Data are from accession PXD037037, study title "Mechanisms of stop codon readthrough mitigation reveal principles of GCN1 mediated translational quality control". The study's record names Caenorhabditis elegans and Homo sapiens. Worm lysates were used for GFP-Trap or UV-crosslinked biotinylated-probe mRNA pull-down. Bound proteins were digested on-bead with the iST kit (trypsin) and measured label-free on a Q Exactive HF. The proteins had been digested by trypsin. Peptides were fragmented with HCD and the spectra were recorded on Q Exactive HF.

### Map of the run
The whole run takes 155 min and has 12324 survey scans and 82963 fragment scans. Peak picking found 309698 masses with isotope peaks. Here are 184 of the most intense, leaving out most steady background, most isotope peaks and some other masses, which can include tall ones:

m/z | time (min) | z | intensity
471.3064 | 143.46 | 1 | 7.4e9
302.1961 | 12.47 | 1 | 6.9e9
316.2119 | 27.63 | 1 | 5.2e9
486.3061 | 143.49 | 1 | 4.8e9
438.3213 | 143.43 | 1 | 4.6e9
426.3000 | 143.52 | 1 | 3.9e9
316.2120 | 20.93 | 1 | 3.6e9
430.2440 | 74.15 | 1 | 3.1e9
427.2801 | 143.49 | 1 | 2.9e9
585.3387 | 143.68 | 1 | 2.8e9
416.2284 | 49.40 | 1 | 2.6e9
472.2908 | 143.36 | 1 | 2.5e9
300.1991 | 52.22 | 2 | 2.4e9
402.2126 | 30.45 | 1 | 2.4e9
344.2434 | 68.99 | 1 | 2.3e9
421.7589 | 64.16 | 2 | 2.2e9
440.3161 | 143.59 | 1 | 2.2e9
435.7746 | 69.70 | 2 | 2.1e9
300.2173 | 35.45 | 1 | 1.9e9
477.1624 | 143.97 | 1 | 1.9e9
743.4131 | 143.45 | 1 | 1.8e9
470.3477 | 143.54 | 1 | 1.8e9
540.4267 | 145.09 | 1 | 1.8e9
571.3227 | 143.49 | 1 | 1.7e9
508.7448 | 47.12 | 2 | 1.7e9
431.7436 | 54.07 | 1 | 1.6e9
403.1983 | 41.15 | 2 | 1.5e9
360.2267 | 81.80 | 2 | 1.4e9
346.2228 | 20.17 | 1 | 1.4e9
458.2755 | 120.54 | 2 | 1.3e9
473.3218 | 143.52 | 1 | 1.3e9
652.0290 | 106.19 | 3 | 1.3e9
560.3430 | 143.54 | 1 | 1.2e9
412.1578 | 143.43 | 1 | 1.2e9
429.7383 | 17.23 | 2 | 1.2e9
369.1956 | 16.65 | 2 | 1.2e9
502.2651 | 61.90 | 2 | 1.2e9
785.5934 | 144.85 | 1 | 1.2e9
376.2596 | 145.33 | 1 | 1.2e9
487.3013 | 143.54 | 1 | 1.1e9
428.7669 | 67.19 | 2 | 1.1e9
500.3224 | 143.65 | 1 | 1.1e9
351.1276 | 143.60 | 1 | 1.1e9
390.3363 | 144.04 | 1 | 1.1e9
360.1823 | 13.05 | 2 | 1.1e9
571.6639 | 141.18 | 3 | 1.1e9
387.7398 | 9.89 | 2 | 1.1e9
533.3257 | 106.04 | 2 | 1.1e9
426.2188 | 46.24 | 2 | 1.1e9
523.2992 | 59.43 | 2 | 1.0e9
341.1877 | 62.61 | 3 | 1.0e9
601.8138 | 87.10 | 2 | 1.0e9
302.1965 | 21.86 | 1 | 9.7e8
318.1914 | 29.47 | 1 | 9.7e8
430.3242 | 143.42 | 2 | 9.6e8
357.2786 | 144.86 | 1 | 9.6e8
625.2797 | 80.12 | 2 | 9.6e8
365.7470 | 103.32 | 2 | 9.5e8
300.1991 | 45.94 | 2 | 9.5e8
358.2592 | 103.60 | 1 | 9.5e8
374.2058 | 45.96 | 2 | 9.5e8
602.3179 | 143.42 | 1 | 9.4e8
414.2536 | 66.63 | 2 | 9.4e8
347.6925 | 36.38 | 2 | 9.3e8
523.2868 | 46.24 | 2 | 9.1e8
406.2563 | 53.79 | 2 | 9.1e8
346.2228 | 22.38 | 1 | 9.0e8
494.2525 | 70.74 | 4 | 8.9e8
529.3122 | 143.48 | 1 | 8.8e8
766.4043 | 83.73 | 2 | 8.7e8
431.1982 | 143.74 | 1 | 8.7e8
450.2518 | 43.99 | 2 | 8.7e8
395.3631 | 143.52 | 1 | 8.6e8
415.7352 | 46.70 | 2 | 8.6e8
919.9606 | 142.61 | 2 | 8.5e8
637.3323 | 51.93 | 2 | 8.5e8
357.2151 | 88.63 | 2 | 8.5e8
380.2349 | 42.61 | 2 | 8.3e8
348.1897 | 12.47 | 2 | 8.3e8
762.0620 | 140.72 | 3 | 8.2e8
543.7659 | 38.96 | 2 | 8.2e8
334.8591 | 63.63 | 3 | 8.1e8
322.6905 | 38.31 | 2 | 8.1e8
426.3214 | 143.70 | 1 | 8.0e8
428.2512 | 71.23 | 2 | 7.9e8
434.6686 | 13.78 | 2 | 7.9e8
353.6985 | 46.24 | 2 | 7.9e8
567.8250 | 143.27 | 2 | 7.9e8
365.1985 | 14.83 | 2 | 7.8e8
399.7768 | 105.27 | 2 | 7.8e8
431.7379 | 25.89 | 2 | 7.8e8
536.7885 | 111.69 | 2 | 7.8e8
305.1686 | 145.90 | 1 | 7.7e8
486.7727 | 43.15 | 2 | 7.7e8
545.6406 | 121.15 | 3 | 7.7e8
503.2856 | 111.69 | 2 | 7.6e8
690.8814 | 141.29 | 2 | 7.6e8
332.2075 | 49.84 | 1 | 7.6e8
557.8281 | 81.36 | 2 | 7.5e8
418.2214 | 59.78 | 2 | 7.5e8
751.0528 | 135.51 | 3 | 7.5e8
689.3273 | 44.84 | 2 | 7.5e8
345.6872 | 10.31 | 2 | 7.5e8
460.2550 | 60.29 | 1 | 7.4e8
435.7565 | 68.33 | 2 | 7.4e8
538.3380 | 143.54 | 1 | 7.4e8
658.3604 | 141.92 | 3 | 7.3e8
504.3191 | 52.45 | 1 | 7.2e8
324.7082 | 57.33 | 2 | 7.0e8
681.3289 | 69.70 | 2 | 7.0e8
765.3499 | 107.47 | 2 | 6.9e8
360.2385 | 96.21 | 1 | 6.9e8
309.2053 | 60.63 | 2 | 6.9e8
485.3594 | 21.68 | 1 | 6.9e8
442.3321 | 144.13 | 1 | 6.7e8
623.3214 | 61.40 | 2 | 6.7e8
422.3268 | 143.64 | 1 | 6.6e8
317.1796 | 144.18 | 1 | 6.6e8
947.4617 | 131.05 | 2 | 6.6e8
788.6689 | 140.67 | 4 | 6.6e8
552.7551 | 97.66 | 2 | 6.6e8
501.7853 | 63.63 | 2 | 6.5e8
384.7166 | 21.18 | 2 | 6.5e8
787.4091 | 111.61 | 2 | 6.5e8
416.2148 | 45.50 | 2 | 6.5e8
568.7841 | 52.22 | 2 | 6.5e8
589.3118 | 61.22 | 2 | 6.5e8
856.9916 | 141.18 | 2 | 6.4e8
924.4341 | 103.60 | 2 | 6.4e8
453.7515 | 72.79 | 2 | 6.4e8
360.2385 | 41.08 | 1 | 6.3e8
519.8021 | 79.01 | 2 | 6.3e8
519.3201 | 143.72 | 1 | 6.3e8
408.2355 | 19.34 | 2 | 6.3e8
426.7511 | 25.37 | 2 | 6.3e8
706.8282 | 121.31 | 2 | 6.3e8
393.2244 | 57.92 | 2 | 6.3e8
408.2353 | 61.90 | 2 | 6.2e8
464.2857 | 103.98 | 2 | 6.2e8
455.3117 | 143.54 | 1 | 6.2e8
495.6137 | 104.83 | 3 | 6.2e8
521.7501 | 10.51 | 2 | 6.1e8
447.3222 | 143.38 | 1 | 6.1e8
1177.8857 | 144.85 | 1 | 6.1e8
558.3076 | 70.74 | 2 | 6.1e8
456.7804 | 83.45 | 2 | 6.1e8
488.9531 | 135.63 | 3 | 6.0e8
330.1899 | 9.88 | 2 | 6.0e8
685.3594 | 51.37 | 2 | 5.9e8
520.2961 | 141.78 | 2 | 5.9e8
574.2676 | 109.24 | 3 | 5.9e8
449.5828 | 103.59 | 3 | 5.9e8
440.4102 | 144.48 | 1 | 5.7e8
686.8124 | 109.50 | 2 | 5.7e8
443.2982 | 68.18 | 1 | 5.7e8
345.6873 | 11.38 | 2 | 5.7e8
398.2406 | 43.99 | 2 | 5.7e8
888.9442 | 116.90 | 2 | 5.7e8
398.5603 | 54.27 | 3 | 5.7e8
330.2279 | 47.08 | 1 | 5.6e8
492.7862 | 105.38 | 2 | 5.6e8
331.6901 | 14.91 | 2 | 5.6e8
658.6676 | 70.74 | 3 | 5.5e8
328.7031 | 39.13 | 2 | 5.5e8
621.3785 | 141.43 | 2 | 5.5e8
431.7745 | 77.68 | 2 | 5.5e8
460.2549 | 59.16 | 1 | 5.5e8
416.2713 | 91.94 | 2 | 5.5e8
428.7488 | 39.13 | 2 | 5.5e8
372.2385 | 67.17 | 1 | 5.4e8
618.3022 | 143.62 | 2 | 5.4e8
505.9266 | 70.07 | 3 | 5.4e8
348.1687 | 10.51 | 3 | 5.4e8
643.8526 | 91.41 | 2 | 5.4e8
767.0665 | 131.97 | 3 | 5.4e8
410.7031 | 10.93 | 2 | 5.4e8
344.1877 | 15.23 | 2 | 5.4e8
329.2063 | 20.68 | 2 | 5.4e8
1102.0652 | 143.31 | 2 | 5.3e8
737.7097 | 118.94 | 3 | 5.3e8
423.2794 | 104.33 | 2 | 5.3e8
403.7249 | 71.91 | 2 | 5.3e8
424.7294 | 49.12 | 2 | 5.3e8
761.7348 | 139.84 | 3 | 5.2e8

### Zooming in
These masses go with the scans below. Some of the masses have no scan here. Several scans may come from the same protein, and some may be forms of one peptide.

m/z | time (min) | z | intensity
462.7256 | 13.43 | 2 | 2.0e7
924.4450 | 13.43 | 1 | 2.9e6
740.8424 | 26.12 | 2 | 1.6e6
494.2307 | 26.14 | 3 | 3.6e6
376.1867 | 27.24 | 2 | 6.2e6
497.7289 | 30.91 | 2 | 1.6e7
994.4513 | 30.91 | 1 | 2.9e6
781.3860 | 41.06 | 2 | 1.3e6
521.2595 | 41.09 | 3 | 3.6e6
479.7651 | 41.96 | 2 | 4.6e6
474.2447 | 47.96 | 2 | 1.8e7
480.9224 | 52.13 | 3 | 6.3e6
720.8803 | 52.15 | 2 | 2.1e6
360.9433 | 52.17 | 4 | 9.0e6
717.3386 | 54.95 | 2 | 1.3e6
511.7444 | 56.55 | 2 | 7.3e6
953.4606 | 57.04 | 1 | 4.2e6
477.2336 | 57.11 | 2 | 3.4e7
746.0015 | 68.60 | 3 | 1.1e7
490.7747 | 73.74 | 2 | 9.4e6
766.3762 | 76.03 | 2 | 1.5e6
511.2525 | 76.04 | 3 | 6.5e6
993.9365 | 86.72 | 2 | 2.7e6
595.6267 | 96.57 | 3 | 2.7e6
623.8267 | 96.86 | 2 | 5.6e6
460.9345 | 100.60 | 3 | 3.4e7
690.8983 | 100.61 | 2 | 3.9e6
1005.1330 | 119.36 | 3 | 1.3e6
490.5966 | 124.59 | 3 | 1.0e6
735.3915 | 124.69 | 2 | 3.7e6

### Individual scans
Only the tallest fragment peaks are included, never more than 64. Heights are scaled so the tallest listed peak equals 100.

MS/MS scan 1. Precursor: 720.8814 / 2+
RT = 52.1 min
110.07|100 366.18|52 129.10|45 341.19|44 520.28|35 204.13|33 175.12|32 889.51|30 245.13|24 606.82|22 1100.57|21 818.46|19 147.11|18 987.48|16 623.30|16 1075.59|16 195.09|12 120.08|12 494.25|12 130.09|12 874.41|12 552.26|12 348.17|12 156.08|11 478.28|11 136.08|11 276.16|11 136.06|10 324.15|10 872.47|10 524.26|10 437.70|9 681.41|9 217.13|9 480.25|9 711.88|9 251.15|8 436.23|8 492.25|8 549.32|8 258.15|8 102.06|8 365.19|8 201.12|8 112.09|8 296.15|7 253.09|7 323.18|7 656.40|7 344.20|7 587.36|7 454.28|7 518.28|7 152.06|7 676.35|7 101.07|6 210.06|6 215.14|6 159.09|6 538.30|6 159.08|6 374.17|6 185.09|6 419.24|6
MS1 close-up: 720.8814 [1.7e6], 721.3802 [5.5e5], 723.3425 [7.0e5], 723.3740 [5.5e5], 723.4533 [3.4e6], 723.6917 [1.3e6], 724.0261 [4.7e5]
Matches:
1. LDHWAHNLLHGK | 99%
Peak annotations: {"Imm-H": 110.07, "b3": 366.18, "y1-18": 129.10, "y3": 341.19, "y2": 204.13, "y8": 889.51, "y10^2": 606.82, "b9": 1100.57, "y7": 818.46, "y1": 147.11, "b8": 987.48, "b5": 623.30, "y9": 1075.59, "int(HG)": 195.09, "b8^2": 494.25, "y1-17": 130.09, "b7": 874.41, "b4": 552.26, "b3-18": 348.17, "int(HNLL)": 478.28, "int(HW)": 324.15, "y8-17": 872.47, "a4": 524.26, "b7^2": 437.70, "y6": 681.41, "precursor-18^2": 711.88, "int(LH)": 251.15, "int(AHNL)": 436.23, "a2": 201.12, "int(HW-28)": 296.15, "int(DH)": 253.09, "y3-18": 323.18, "y4": 454.28, "Imm-W": 159.09, "y9^2": 538.30}

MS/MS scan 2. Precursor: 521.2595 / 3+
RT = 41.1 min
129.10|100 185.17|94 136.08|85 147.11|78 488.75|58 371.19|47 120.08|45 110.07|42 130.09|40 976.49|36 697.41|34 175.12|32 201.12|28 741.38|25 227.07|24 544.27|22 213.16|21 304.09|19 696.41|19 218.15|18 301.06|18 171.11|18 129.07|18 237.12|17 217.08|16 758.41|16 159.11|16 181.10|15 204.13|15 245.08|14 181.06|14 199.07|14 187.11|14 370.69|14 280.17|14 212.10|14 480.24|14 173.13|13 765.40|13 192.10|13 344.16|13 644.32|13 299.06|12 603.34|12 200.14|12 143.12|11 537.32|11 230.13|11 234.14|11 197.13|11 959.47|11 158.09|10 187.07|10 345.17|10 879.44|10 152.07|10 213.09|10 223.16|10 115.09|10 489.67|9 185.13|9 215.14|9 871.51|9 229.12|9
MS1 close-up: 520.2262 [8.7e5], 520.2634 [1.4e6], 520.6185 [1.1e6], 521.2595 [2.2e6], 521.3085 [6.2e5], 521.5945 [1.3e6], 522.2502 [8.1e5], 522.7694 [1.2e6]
Matches:
1. LVEDEPNNNSFRK | 99%
Peak annotations: {"y1-18": 129.10, "a2": 185.17, "y1": 147.11, "y8^2": 488.75, "Imm-F": 120.08, "y1-17": 130.09, "y8": 976.49, "y9-18^2": 544.27, "b2": 213.16, "y8-17^2": 480.24, "y6": 765.40, "y4": 537.32, "y8-17": 959.47, "y7": 879.44}

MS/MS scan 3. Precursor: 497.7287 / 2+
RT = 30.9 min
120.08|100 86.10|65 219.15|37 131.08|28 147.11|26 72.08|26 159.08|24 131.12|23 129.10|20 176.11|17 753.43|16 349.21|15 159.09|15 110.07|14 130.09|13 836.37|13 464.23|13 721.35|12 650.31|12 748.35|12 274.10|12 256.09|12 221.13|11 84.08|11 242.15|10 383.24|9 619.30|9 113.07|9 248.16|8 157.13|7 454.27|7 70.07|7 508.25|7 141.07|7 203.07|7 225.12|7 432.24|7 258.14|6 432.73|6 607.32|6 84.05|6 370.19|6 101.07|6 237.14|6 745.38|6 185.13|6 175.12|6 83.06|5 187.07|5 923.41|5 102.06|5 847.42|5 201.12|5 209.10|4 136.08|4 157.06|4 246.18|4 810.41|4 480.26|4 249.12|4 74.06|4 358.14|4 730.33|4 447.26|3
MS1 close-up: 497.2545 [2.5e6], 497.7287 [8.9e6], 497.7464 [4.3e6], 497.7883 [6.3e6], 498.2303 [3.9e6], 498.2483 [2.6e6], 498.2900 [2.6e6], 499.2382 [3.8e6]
Matches:
1. ASDAWDTTK | 98%
Peak annotations: {"a2": 131.08, "y1": 147.11, "b2": 159.08, "y1-18": 129.10, "y3": 349.21, "Imm-W": 159.09, "y1-17": 130.09, "y7": 836.37, "y4": 464.23, "y6": 721.35, "y5": 650.31, "b3": 274.10, "b3-18": 256.09, "Imm-K-17": 84.08, "y2": 248.16, "b2-18": 141.07, "y8": 923.41, "Imm-T": 74.06}

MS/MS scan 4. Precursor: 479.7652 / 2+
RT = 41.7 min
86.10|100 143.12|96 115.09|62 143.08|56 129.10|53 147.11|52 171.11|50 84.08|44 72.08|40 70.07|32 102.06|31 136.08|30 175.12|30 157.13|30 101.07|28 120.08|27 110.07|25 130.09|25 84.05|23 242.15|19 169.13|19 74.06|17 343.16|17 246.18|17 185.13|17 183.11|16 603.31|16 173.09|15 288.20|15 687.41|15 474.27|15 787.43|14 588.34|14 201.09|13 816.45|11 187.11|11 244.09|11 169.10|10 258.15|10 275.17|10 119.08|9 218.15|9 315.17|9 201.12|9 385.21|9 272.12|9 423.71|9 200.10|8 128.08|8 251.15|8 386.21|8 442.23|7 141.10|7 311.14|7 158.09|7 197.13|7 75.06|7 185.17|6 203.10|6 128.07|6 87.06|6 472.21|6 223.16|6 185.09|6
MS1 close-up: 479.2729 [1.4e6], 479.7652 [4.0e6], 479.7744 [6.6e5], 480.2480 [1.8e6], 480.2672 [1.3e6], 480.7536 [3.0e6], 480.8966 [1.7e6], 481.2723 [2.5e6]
Matches:
1. AAEVENVVK | 99%
Peak annotations: {"a2": 115.09, "b2": 143.08, "y1-18": 129.10, "y1": 147.11, "Imm-K-17": 84.08, "Imm-V": 72.08, "Imm-E": 102.06, "y1-17": 130.09, "Imm-E-18": 84.05, "int(VEN)": 343.16, "y2": 246.18, "y6": 687.41, "y5": 588.34, "y7": 816.45, "b3": 272.12, "int(VENV)": 442.23, "Imm-N": 87.06, "int(EVEN)": 472.21}

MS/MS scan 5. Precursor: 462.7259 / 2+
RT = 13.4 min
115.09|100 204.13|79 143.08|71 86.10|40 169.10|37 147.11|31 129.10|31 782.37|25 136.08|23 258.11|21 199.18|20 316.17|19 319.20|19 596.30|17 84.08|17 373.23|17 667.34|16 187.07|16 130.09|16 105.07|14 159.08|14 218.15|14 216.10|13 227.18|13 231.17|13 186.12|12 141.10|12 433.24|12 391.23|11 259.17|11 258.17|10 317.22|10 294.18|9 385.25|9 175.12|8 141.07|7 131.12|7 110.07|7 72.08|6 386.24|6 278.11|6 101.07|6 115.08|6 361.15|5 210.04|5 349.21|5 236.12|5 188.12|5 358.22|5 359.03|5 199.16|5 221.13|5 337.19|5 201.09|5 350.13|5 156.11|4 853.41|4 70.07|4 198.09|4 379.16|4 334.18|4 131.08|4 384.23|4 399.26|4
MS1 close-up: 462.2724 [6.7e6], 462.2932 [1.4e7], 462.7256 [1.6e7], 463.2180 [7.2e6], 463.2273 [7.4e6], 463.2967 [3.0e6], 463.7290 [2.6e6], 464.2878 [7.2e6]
Matches:
1. AADAYNTAK | 99%
Peak annotations: {"a2": 115.09, "b2": 143.08, "y1": 147.11, "y1-18": 129.10, "y7": 782.37, "Imm-Y": 136.08, "b3": 258.11, "y3": 319.20, "y5": 596.30, "Imm-K-17": 84.08, "y6": 667.34, "y1-17": 130.09, "y2": 218.15, "y4": 433.24, "int(YNT-18)": 361.15, "int(DAY)": 350.13, "y8": 853.41, "int(YNT)": 379.16, "y6^2": 334.18}

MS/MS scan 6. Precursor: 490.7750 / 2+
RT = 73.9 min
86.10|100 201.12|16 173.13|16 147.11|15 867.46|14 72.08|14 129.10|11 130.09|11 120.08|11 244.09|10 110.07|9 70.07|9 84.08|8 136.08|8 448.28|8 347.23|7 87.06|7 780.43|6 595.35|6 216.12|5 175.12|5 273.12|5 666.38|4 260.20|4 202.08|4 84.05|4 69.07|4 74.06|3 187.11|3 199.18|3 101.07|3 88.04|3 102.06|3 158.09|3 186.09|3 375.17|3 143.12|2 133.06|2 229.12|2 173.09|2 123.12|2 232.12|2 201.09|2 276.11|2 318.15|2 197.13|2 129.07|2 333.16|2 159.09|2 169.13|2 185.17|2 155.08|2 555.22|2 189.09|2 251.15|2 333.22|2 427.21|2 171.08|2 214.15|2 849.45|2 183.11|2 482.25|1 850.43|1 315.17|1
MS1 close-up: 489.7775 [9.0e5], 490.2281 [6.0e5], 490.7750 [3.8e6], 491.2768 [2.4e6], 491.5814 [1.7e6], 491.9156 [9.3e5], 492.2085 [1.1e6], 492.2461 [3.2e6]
Matches:
1. ISNAFTSLK | 99%
Peak annotations: {"Imm-L/I": 86.10, "b2": 201.12, "a2": 173.13, "y1": 147.11, "y8": 867.46, "y1-18": 129.10, "y1-17": 130.09, "Imm-F": 120.08, "Imm-K-17": 84.08, "y4": 448.28, "y3": 347.23, "Imm-N": 87.06, "y7": 780.43, "y5": 595.35, "int(SNA)": 273.12, "y6": 666.38, "y2": 260.20, "int(SN)": 202.08, "Imm-T": 74.06, "int(NA-28)": 158.09, "int(NA)": 186.09, "int(NAF)": 333.16, "int(TS)": 189.09, "int(TS-18)": 171.08, "y8-18": 849.45, "b2-18": 183.11, "y8-17": 850.43, "b3": 315.17}

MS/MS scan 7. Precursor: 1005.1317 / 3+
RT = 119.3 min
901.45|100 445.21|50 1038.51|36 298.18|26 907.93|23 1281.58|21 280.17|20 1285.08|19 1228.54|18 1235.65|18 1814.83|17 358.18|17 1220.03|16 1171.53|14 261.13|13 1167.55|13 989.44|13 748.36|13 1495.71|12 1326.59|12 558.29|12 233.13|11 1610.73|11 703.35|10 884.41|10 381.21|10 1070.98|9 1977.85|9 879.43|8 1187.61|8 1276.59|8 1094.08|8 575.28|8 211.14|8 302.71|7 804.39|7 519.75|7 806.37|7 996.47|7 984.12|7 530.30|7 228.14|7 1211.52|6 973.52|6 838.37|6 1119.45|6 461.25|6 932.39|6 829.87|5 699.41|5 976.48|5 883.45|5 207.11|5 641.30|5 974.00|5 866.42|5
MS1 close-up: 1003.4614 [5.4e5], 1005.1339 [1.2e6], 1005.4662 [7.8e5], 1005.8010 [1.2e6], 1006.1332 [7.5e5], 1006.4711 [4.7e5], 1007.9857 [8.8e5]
Matches:
1. SPIM(ox)INSNYYGFDTLNEHPTQNQASR | 99%
Peak annotations: {"y8": 901.45, "b4": 445.21, "y9": 1038.51, "b3": 298.18, "y16^2": 907.93, "y11": 1281.58, "b3-18": 280.17, "y22^2": 1285.08, "y21^2": 1228.54, "y16": 1814.83, "int(PIM(ox))": 358.18, "b21^2": 1220.03, "y20^2": 1171.53, "int(IM(ox))": 261.13, "y10": 1167.55, "y17^2": 989.44, "y13^2": 748.36, "y13": 1495.71, "b5": 558.29, "int(IM(ox)-28)": 233.13, "y14": 1610.73, "y6": 703.35, "y8-17": 884.41, "b4-64": 381.21, "y18^2": 1070.98, "y15^2": 879.43, "y22-17^2": 1276.59, "y5": 575.28, "int(PI)": 211.14, "y7": 804.39, "y9^2": 519.75, "a5": 530.30, "int(IN)": 228.14, "b21-17^2": 1211.52, "y4": 461.25, "y8-18": 883.45, "y11^2": 641.30}

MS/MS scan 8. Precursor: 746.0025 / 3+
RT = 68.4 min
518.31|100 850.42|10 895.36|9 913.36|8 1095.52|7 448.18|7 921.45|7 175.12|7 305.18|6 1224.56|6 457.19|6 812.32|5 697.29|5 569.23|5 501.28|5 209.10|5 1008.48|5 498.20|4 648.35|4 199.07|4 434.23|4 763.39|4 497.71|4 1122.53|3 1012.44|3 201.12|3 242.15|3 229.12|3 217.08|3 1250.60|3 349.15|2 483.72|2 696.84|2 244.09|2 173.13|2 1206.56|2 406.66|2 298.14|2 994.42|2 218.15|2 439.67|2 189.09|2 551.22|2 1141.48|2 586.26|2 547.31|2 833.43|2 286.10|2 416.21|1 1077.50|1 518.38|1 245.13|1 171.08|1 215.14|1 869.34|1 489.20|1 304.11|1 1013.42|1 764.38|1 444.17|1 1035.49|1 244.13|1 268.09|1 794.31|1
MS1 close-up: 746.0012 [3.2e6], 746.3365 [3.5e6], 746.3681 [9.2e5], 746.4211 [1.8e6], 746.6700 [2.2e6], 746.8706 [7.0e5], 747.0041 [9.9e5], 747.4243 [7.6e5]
Matches:
1. AHSSDAQDTVESSASDTLESAK | 99%
Peak annotations: {"y8": 850.42, "b9-18": 895.36, "b9": 913.36, "y11": 1095.52, "b9-18^2": 448.18, "y9": 921.45, "y3": 305.18, "y12": 1224.56, "b9^2": 457.19, "b8": 812.32, "b7": 697.29, "b6": 569.23, "b2": 209.10, "y10": 1008.48, "b5": 498.20, "y6": 648.35, "int(DT-18)": 199.07, "y7": 763.39, "b10-18^2": 497.71, "b10": 1012.44, "y2-17": 201.12, "int(VE)": 229.12, "int(DT)": 217.08, "b7^2": 349.15, "int(QD)": 244.09, "y12-18": 1206.56, "b8^2": 406.66, "b10-18": 994.42, "y2": 218.15, "int(DT-28)": 189.09, "b6-18": 551.22, "b11": 1141.48, "y5": 547.31, "int(ESS-18)": 286.10, "y4-18": 416.21, "y11-18": 1077.50, "int(TL)": 215.14, "int(ESS)": 304.11, "b8-18": 794.31}

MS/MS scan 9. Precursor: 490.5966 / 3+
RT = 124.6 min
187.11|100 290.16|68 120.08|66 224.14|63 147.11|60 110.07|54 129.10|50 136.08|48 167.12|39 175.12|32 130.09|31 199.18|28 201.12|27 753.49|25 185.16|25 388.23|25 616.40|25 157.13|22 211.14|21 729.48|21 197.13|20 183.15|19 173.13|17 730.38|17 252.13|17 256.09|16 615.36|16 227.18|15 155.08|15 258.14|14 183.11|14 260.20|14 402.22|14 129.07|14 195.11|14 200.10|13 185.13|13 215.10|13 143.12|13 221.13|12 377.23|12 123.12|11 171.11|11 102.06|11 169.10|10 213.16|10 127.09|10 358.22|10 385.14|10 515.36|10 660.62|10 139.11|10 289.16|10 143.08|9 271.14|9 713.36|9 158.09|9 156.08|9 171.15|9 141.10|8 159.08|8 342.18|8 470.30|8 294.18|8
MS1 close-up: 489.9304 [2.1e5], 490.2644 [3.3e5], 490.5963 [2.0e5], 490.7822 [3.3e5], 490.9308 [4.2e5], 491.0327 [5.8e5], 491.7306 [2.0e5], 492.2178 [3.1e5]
Matches:
1. AGAAAVDAIDNLVNR | 90%
Peak annotations: {"y1": 175.12, "y3": 388.23, "y6": 730.38, "y5": 615.36, "b2": 129.07, "b3": 200.10, "y2": 289.16, "b4": 271.14, "y6-17": 713.36, "y1-17": 158.09, "b5": 342.18}

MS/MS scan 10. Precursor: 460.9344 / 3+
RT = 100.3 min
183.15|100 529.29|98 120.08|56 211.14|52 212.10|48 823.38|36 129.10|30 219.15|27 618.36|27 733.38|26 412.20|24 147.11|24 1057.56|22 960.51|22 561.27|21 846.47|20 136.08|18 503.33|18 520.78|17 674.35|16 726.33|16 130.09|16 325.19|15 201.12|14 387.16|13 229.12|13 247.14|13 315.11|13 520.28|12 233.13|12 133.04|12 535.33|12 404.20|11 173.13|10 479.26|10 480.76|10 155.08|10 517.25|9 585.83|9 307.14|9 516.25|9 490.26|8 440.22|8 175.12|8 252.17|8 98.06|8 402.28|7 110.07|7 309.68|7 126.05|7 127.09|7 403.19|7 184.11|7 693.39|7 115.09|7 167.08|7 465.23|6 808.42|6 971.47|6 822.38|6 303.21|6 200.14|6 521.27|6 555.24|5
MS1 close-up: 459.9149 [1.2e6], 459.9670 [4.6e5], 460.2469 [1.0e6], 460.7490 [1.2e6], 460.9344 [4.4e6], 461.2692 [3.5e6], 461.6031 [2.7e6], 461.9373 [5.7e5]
Matches:
1. LPLPNLDDTVRK | 99%
Peak annotations: {"a2": 183.15, "y9^2": 529.29, "b2": 211.14, "int(PN)": 212.10, "y1-18": 129.10, "y5": 618.36, "y6": 733.38, "y1": 147.11, "y9": 1057.56, "y8": 960.51, "y7": 846.47, "y4": 503.33, "y9-17^2": 520.78, "y1-17": 130.09, "int(LPN)": 325.19, "int(TV)": 201.12, "int(LD)": 229.12, "y9-18^2": 520.28, "b5": 535.33, "int(TV-28)": 173.13, "y8^2": 480.76, "y10^2": 585.83, "int(PNLD)": 440.22, "y4^2": 252.17, "y3": 402.28, "y5^2": 309.68, "int(PN-28)": 184.11, "y2": 303.21, "int(PNLDD)": 555.24}

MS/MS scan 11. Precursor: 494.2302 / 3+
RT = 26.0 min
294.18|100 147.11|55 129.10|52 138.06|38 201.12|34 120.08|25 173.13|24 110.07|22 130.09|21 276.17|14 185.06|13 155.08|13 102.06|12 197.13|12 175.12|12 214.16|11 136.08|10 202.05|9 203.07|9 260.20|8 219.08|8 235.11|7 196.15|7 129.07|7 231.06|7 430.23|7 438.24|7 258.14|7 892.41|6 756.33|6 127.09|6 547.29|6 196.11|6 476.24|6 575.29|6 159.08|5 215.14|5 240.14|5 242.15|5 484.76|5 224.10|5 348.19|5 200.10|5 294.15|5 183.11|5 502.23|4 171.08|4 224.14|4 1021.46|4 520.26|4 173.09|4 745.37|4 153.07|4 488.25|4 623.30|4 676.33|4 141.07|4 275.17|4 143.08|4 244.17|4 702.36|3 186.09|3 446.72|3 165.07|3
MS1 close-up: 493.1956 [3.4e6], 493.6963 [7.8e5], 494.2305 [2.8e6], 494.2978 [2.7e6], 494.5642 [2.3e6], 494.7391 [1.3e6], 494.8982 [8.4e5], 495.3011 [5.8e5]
Matches:
1. AM(ox)QLESTEHYQK | 99%
Peak annotations: {"y1": 147.11, "y1-18": 129.10, "Imm-H": 110.07, "y1-17": 130.09, "b2-64": 155.08, "Imm-E": 102.06, "Imm-Y": 136.08, "b2": 219.08, "y3": 438.24, "y2-17": 258.14, "y7": 892.41, "y4": 575.29, "y8-18^2": 502.23, "y8": 1021.46, "y10-17^2": 623.30, "y2": 275.17, "y7^2": 446.72}

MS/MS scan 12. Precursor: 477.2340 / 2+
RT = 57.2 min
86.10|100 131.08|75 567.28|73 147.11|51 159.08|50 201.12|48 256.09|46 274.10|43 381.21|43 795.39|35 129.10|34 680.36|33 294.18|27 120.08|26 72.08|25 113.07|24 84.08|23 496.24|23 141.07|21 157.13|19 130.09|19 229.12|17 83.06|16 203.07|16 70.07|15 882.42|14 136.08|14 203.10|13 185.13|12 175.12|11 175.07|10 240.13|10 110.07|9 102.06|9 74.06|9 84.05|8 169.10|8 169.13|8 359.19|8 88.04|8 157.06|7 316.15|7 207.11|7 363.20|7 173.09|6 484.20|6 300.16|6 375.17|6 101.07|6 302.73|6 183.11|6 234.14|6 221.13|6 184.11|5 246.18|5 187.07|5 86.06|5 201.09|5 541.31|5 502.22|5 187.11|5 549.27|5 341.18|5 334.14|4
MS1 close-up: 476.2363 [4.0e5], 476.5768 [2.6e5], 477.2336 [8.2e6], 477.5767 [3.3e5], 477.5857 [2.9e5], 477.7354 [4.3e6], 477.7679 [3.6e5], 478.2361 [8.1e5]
Matches:
1. ASDIADSFK | 99%
Peak annotations: {"Imm-L/I": 86.10, "a2": 131.08, "y5": 567.28, "y1": 147.11, "b2": 159.08, "int(DI-28)": 201.12, "b3-18": 256.09, "b3": 274.10, "y3": 381.21, "y7": 795.39, "y1-18": 129.10, "y6": 680.36, "y2": 294.18, "Imm-F": 120.08, "Imm-K-17": 84.08, "y4": 496.24, "b2-18": 141.07, "int(IA-28)": 157.13, "y1-17": 130.09, "int(DI)": 229.12, "int(SD)": 203.07, "y8": 882.42, "int(IA)": 185.13, "int(SD-28)": 175.07, "Imm-D": 88.04, "int(SDI)": 316.15, "y3-18": 363.20, "int(DIA)": 300.16, "int(AD)": 187.07, "y5-18": 549.27}

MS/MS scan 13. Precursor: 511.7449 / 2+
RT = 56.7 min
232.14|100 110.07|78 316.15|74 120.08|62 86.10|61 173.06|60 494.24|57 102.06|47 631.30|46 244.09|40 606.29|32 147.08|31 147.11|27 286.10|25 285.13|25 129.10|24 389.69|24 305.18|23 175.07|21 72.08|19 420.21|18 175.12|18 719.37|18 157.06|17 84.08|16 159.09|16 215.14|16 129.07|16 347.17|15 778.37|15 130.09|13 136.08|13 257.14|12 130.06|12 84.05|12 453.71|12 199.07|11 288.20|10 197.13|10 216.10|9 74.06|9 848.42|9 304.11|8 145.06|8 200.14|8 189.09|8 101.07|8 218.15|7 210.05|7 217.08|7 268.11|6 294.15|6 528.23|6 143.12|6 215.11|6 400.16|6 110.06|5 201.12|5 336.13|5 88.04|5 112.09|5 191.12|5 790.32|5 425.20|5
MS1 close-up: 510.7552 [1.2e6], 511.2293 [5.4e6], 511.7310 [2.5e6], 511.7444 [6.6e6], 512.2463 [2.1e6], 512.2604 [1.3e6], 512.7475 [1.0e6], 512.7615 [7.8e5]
Matches:
1. SSEIWDSAK | 99%
Peak annotations: {"Imm-L/I": 86.10, "Imm-E": 102.06, "y5": 606.29, "a2": 147.08, "y1": 147.11, "b3-18": 286.10, "y1-18": 129.10, "y3": 305.18, "b2": 175.07, "y4": 420.21, "y6": 719.37, "b2-18": 157.06, "Imm-K-17": 84.08, "Imm-W": 159.09, "y1-17": 130.09, "Imm-E-18": 84.05, "y7": 848.42, "b3": 304.11, "y2-18": 200.14, "y2": 218.15, "y2-17": 201.12, "Imm-D": 88.04}
Probably mixed in: DGAFHFDGR (2+), giving b2 173.06, y1 175.12, y2 232.14, b3 244.09, y3 347.17, y4 494.24, y5 631.30

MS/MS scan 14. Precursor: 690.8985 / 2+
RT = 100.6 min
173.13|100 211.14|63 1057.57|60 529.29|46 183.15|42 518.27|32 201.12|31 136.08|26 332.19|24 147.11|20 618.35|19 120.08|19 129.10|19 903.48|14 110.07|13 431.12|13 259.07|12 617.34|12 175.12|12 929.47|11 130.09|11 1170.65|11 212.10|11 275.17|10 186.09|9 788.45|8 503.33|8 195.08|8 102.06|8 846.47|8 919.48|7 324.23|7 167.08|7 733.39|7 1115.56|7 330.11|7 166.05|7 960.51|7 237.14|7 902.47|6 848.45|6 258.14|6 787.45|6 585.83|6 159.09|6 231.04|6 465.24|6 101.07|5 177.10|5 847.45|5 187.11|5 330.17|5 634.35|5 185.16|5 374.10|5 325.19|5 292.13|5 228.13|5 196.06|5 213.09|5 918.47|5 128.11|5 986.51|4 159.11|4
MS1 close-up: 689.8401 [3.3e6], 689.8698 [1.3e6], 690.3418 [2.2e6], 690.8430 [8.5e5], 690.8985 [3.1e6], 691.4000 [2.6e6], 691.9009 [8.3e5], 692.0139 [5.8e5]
Same neutral mass as scan 10, at another charge and at about the same time. Recurring here: that scan's y4, y5, y6, y7, y8, y9, y9^2 and y10^2.
Matches:
1. LPLPNLDDTVRK | 99%
Peak annotations: {"b2": 211.14, "y9": 1057.57, "y9^2": 529.29, "a2": 183.15, "y1": 147.11, "y5": 618.35, "y1-18": 129.10, "y1-17": 130.09, "y10": 1170.65, "y4": 503.33, "y7": 846.47, "b3": 324.23, "y6": 733.39, "y8": 960.51, "y10^2": 585.83, "y11^2": 634.35, "int(LPN)": 325.19}
Probably mixed in: SIEM(ox)DGLVWGGAK (2+), giving b2 201.12, y3 275.17, b3 330.17, y4 332.19, y5 518.27, y6 617.34, y8 787.45

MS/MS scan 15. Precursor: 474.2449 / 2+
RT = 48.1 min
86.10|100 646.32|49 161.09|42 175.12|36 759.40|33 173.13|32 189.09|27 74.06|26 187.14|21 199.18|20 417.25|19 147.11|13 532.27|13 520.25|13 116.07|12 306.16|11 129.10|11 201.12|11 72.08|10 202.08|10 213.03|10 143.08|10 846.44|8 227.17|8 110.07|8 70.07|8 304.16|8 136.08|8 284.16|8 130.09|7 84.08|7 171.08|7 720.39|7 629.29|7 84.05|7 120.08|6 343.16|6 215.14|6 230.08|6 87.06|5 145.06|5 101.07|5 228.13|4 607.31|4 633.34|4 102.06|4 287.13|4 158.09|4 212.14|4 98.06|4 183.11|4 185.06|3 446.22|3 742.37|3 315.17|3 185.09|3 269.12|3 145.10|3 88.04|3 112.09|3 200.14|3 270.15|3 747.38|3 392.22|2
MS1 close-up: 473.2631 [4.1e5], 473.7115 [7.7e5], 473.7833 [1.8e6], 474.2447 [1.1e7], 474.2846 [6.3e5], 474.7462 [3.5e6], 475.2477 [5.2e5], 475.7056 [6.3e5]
Matches:
1. TSLNDIER | 99%
Peak annotations: {"Imm-L/I": 86.10, "y5": 646.32, "a2": 161.09, "y1": 175.12, "y6": 759.40, "int(SL-28)": 173.13, "b2": 189.09, "a1": 74.06, "y3": 417.25, "y4": 532.27, "int(SL)": 201.12, "int(ND-28)": 202.08, "y7": 846.44, "y2": 304.16, "b3-18": 284.16, "b2-18": 171.08, "y5-17": 629.29, "Imm-E-18": 84.05, "int(LND)": 343.16, "int(ND)": 230.08, "Imm-N": 87.06, "int(LN)": 228.13, "Imm-E": 102.06, "y2-17": 287.13, "y1-17": 158.09, "int(SL-18)": 183.11, "y6-17": 742.37, "int(SLN)": 315.17, "Imm-D": 88.04, "Imm-R-17": 112.09, "int(LN-28)": 200.14}

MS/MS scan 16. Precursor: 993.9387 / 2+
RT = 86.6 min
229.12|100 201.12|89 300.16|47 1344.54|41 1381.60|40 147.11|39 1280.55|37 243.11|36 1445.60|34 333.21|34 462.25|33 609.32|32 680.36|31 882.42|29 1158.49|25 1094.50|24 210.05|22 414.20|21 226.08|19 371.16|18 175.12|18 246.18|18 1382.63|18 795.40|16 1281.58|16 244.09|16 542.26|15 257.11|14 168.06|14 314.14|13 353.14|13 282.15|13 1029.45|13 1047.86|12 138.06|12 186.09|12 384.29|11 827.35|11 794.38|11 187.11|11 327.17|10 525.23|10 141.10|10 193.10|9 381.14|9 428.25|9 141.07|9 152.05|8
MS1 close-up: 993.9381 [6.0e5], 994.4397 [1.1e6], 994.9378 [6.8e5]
Matches:
1. DLANQTGEEM(ox)SDAFESVK | 99%
Peak annotations: {"b2": 229.12, "a2": 201.12, "b3": 300.16, "y12": 1344.54, "y1": 147.11, "int(NQ)": 243.11, "y13": 1445.60, "y3": 333.21, "y4": 462.25, "y5": 609.32, "y6": 680.36, "y8": 882.42, "y10": 1158.49, "y10-64": 1094.50, "b4": 414.20, "y2": 246.18, "y7": 795.40, "b5": 542.26, "int(ANQ)": 314.14, "b3-18": 282.15, "y9": 1029.45, "int(AN)": 186.09, "int(SV)": 187.11, "b5-17": 525.23}

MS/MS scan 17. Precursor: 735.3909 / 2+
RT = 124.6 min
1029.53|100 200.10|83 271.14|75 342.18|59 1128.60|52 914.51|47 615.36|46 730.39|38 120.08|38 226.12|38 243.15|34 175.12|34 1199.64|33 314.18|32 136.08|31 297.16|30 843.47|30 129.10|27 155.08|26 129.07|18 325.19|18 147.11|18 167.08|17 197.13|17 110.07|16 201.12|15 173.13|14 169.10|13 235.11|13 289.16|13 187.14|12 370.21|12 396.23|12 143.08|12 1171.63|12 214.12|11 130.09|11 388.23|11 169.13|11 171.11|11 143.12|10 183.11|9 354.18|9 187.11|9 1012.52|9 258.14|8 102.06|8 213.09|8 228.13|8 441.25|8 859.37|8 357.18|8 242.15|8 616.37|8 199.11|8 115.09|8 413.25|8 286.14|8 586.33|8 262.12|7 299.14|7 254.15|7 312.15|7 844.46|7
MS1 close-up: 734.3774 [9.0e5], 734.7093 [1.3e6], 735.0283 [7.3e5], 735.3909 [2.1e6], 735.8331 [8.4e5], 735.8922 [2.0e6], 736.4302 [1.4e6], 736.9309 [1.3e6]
Same neutral mass as scan 9, in a different charge state and at about the same time. The peaks in common include scan 9's b3, b4, b5, y1, y2, y3, y5 and y6.
Matches:
1. AGAAAVDAIDNLVNR | 99%
Peak annotations: {"y9": 1029.53, "b3": 200.10, "b4": 271.14, "b5": 342.18, "y10": 1128.60, "y8": 914.51, "y5": 615.36, "y6": 730.39, "a4": 243.15, "y1": 175.12, "y11": 1199.64, "a5": 314.18, "y7": 843.47, "b2": 129.07, "y2": 289.16, "int(AA)": 143.08, "int(VN)": 214.12, "y3": 388.23, "int(AV)": 171.11, "int(AV-28)": 143.12, "int(NL)": 228.13, "b6": 441.25, "int(AAVD)": 357.18, "int(AAV)": 242.15, "int(AA-28)": 115.09, "int(AVD)": 286.14}

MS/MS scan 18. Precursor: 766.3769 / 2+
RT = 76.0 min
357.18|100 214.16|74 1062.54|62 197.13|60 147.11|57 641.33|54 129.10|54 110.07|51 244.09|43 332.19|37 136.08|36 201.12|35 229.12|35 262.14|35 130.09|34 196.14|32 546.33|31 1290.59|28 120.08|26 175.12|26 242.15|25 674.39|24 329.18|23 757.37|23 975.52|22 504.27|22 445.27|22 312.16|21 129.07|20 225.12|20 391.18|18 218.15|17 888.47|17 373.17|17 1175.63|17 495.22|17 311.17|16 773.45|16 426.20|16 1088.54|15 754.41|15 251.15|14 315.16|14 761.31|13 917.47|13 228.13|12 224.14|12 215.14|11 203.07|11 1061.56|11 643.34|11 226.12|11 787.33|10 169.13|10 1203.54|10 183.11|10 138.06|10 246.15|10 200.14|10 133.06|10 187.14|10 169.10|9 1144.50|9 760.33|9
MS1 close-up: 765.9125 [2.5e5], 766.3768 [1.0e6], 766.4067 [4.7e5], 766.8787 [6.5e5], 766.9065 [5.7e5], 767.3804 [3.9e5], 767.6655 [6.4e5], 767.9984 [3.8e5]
Matches:
1. QLSDGNYIHLEDK | 99%
Peak annotations: {"a2": 214.16, "y1": 147.11, "y5": 641.33, "y1-18": 129.10, "Imm-H": 110.07, "Imm-Y": 136.08, "int(LS)": 201.12, "y2": 262.14, "y1-17": 130.09, "y11": 1290.59, "b2": 242.15, "b3": 329.18, "precursor-18^2": 757.37, "y4": 504.27, "b3-17": 312.16, "b2-17": 225.12, "y3": 391.18, "y3-18": 373.17, "int(HLED)": 495.22, "b3-18": 311.17, "b4-18": 426.20, "y9": 1088.54, "y6": 754.41, "int(IH)": 251.15, "b7-17": 761.31, "y7": 917.47, "b2-18": 224.14, "int(SD)": 203.07, "y10": 1203.54, "int(LS-18)": 183.11, "b7-18": 760.33}

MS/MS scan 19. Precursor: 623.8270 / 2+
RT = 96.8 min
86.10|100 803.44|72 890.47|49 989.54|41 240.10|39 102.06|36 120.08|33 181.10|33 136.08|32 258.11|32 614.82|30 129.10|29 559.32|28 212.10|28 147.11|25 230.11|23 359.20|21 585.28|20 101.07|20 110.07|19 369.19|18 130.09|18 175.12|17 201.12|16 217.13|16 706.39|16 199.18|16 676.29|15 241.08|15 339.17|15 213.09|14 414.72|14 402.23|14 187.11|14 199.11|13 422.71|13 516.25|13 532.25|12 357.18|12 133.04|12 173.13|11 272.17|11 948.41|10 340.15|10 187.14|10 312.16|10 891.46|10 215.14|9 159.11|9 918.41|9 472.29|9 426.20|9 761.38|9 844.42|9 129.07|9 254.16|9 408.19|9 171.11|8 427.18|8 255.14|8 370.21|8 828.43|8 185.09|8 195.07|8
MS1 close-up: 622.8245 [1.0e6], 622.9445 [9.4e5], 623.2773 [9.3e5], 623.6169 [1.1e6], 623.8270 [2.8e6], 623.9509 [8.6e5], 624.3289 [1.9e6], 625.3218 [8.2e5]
Matches:
1. QEVSPFSISPR | 99%
Peak annotations: {"Imm-L/I": 86.10, "y7": 803.44, "y8": 890.47, "y9": 989.54, "b2-18": 240.10, "Imm-E": 102.06, "Imm-F": 120.08, "b2": 258.11, "precursor-18^2": 614.82, "y5": 559.32, "a2": 230.11, "y3": 359.20, "a1": 101.07, "y1": 175.12, "int(SI)": 201.12, "y6": 706.39, "b2-17": 241.08, "b3-18": 339.17, "y7^2": 402.23, "int(VS)": 187.11, "b3": 357.18, "int(SI-28)": 173.13, "y2": 272.17, "b3-17": 340.15, "int(VS-28)": 159.11, "y4": 472.29, "b4-18": 426.20, "y2-18": 254.16, "b4-17": 427.18, "y2-17": 255.14, "int(SP)": 185.09}

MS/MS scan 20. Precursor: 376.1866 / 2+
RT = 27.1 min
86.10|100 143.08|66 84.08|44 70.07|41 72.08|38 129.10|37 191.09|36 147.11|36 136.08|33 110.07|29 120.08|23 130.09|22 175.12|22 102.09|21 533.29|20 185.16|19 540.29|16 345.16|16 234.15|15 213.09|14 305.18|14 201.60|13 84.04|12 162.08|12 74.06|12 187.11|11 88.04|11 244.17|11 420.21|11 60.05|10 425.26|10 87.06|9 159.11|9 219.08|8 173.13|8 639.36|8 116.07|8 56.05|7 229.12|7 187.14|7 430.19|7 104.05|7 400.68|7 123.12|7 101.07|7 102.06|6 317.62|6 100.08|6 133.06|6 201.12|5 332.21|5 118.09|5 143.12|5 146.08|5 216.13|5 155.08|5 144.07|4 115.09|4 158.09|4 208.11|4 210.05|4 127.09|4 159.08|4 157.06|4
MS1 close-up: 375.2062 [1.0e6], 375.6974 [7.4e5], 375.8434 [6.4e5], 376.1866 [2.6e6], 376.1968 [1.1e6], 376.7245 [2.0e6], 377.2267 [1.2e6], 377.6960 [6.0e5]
Matches:
1. SMLDASK | 98%
Peak annotations: {"Imm-L/I": 86.10, "Imm-K-17": 84.08, "y1-18": 129.10, "a2": 191.09, "y1": 147.11, "y1-17": 130.09, "y5": 533.29, "y2": 234.15, "y3": 305.18, "Imm-D": 88.04, "y4": 420.21, "a1": 60.05, "b2": 219.08, "Imm-M": 104.05, "y2-18": 216.13}

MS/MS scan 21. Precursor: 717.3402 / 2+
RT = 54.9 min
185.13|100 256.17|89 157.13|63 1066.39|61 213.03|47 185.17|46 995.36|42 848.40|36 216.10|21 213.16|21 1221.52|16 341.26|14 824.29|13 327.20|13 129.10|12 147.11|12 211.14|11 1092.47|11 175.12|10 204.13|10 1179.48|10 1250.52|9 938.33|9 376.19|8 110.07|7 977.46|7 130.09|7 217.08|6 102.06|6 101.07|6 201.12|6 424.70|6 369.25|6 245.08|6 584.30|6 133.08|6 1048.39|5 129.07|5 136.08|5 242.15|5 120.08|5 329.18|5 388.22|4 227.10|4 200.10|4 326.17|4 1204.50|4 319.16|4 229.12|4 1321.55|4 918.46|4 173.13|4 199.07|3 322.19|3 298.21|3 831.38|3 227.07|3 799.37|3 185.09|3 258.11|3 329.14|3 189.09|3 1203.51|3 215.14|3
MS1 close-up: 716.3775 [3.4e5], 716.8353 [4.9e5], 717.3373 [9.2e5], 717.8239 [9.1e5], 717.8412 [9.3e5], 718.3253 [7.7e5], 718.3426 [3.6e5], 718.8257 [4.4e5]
Against scan 2, this peptide measures about 128.09 Da lighter. The peaks in common include that scan's b2. Moved by the same mass, divided by the ion's charge: that scan's y8 to 848.40 (y7 here), y8^2 to 424.70 (y7^2 here).
Matches:
1. LVEDEPNNNSFR | 99%
Peak annotations: {"a2": 185.17, "y7": 848.40, "b2": 213.16, "y10": 1221.52, "y9": 1092.47, "y1": 175.12, "Imm-E": 102.06, "y7^2": 424.70, "Imm-F": 120.08, "y10-17": 1204.50, "y2": 322.19, "y7-17": 831.38, "y10-18": 1203.51}

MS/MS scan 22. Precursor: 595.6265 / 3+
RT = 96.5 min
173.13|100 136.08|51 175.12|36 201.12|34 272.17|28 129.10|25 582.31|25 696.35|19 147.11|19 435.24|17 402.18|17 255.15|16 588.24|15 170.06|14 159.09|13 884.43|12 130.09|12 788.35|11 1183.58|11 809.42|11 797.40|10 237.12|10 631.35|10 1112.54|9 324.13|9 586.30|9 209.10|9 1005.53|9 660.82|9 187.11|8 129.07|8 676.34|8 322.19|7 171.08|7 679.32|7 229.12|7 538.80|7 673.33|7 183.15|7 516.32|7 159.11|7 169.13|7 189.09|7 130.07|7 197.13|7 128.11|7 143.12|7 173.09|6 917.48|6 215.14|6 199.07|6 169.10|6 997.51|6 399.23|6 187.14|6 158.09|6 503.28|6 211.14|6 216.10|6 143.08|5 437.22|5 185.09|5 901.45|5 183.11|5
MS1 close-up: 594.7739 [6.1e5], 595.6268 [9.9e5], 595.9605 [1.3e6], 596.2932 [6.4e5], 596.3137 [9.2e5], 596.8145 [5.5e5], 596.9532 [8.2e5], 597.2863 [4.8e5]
Matches:
1. TVTYHADISTNFYPR | 99%
Peak annotations: {"a2": 173.13, "Imm-Y": 136.08, "y1": 175.12, "b2": 201.12, "y2": 272.17, "y4": 582.31, "y5": 696.35, "y3": 435.24, "int(TYH)": 402.18, "y2-17": 255.15, "y7": 884.43, "y10": 1183.58, "y6": 797.40, "y9": 1112.54, "int(HAD)": 324.13, "int(HA)": 209.10, "y11^2": 660.82, "int(ST-18)": 171.08, "y5-17": 679.32, "int(DI)": 229.12, "b6": 673.33, "int(ST)": 189.09, "y8": 997.51, "y1-17": 158.09, "int(TN)": 216.10, "b8": 901.45, "b2-18": 183.11}

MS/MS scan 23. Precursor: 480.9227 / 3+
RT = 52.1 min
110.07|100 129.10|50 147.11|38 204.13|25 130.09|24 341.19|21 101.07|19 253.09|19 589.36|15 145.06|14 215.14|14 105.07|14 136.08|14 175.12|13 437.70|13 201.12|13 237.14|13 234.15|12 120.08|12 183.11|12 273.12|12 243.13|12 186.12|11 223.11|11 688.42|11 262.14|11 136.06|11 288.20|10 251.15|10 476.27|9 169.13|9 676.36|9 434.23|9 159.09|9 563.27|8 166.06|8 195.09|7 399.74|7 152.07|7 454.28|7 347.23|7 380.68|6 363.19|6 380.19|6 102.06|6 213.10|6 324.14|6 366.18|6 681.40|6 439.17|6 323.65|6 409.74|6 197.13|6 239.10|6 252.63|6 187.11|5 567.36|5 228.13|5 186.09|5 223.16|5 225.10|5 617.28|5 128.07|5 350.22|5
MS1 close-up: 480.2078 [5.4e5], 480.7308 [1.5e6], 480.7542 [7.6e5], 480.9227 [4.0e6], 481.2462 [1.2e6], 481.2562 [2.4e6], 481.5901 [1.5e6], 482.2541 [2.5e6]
The same neutral mass as scan 1, in a different charge state and at about the same time. Recurring here: that scan's b3, b7^2, y1, y2, y3, y4 and y6.
Matches:
1. LDHWAHNLLHGK | 99%
Peak annotations: {"Imm-H": 110.07, "y1-18": 129.10, "y1": 147.11, "y2": 204.13, "y1-17": 130.09, "y3": 341.19, "b7^2": 437.70, "a2": 201.12, "y2-18": 186.12, "Imm-W": 159.09, "y4": 454.28, "b6^2": 380.68, "b3": 366.18, "y6": 681.40, "int(DHW)": 439.17, "y7^2": 409.74, "y2-17": 187.11, "y5": 567.36}
Probably mixed in: SGQVLEISK (2+), giving b2 145.06, y2 234.15, b3 273.12, y3 347.23, y4 476.27, y6 688.42

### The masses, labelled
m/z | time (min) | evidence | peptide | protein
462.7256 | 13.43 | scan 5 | AADAYNTAK | lea-1
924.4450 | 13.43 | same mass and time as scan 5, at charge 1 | AADAYNTAK | lea-1
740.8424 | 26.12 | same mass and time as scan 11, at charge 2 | AM(ox)QLESTEHYQK | emc-2
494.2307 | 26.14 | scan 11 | AM(ox)QLESTEHYQK | emc-2
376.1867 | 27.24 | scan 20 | SMLDASK | cpt-1
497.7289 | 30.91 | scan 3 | ASDAWDTTK | lea-1
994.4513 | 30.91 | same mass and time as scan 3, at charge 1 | ASDAWDTTK | lea-1
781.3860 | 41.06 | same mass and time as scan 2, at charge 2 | LVEDEPNNNSFRK | emc-2
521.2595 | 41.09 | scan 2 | LVEDEPNNNSFRK | emc-2
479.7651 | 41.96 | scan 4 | AAEVENVVK | lea-1
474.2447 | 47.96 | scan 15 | TSLNDIER | cpt-1
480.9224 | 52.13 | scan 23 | LDHWAHNLLHGK | cpt-1
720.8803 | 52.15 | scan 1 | LDHWAHNLLHGK | cpt-1
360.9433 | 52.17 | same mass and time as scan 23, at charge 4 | LDHWAHNLLHGK | cpt-1
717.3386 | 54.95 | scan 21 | LVEDEPNNNSFR | emc-2
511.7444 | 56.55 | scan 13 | SSEIWDSAK | lea-1
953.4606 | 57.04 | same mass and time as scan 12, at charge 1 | ASDIADSFK | lea-1
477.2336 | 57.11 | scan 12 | ASDIADSFK | lea-1
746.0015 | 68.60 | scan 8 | AHSSDAQDTVESSASDTLESAK | lea-1
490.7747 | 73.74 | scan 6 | ISNAFTSLK | lea-1
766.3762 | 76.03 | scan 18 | QLSDGNYIHLEDK | C14F11.4
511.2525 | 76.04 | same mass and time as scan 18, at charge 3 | QLSDGNYIHLEDK | C14F11.4
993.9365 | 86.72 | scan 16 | DLANQTGEEM(ox)SDAFESVK | lea-1
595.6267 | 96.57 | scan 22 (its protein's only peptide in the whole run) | TVTYHADISTNFYPR | CX domain-containing protein (A5Z2T1) (rests on one peptide)
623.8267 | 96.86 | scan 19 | QEVSPFSISPR | cpt-1
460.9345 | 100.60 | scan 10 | LPLPNLDDTVRK | cpt-1
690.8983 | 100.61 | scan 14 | LPLPNLDDTVRK | cpt-1
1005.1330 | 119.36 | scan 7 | SPIM(ox)INSNYYGFDTLNEHPTQNQASR | cpt-1
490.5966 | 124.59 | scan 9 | AGAAAVDAIDNLVNR | emc-2
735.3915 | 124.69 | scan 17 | AGAAAVDAIDNLVNR | emc-2

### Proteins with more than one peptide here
- Scans 1, 7, 10, 14, 15, 19, 20 and 23: 6 peptides of carnitine O-palmitoyltransferase (cpt-1, Q9U2F2). These scans cover residues 175-186, 247-272, 290-300, 408-415, 437-448 and 618-624 of its 779 residues.
- Scans 2, 9, 11, 17 and 21: 4 peptides of ER membrane protein complex subunit 2 (emc-2, O76630). These scans cover residues 93-104, 112-124 and 251-265 of its 294 residues.
- Scans 3, 4, 5, 6, 8, 12, 13 and 16: 8 peptides of Plant Late Embryo Abundant (LEA) related (lea-1, H2FLL1). These scans cover residues 186-194, 240-257, 384-392, 453-461, 551-559, 797-818, 1068-1076 and 1272-1280 of its 1397 residues.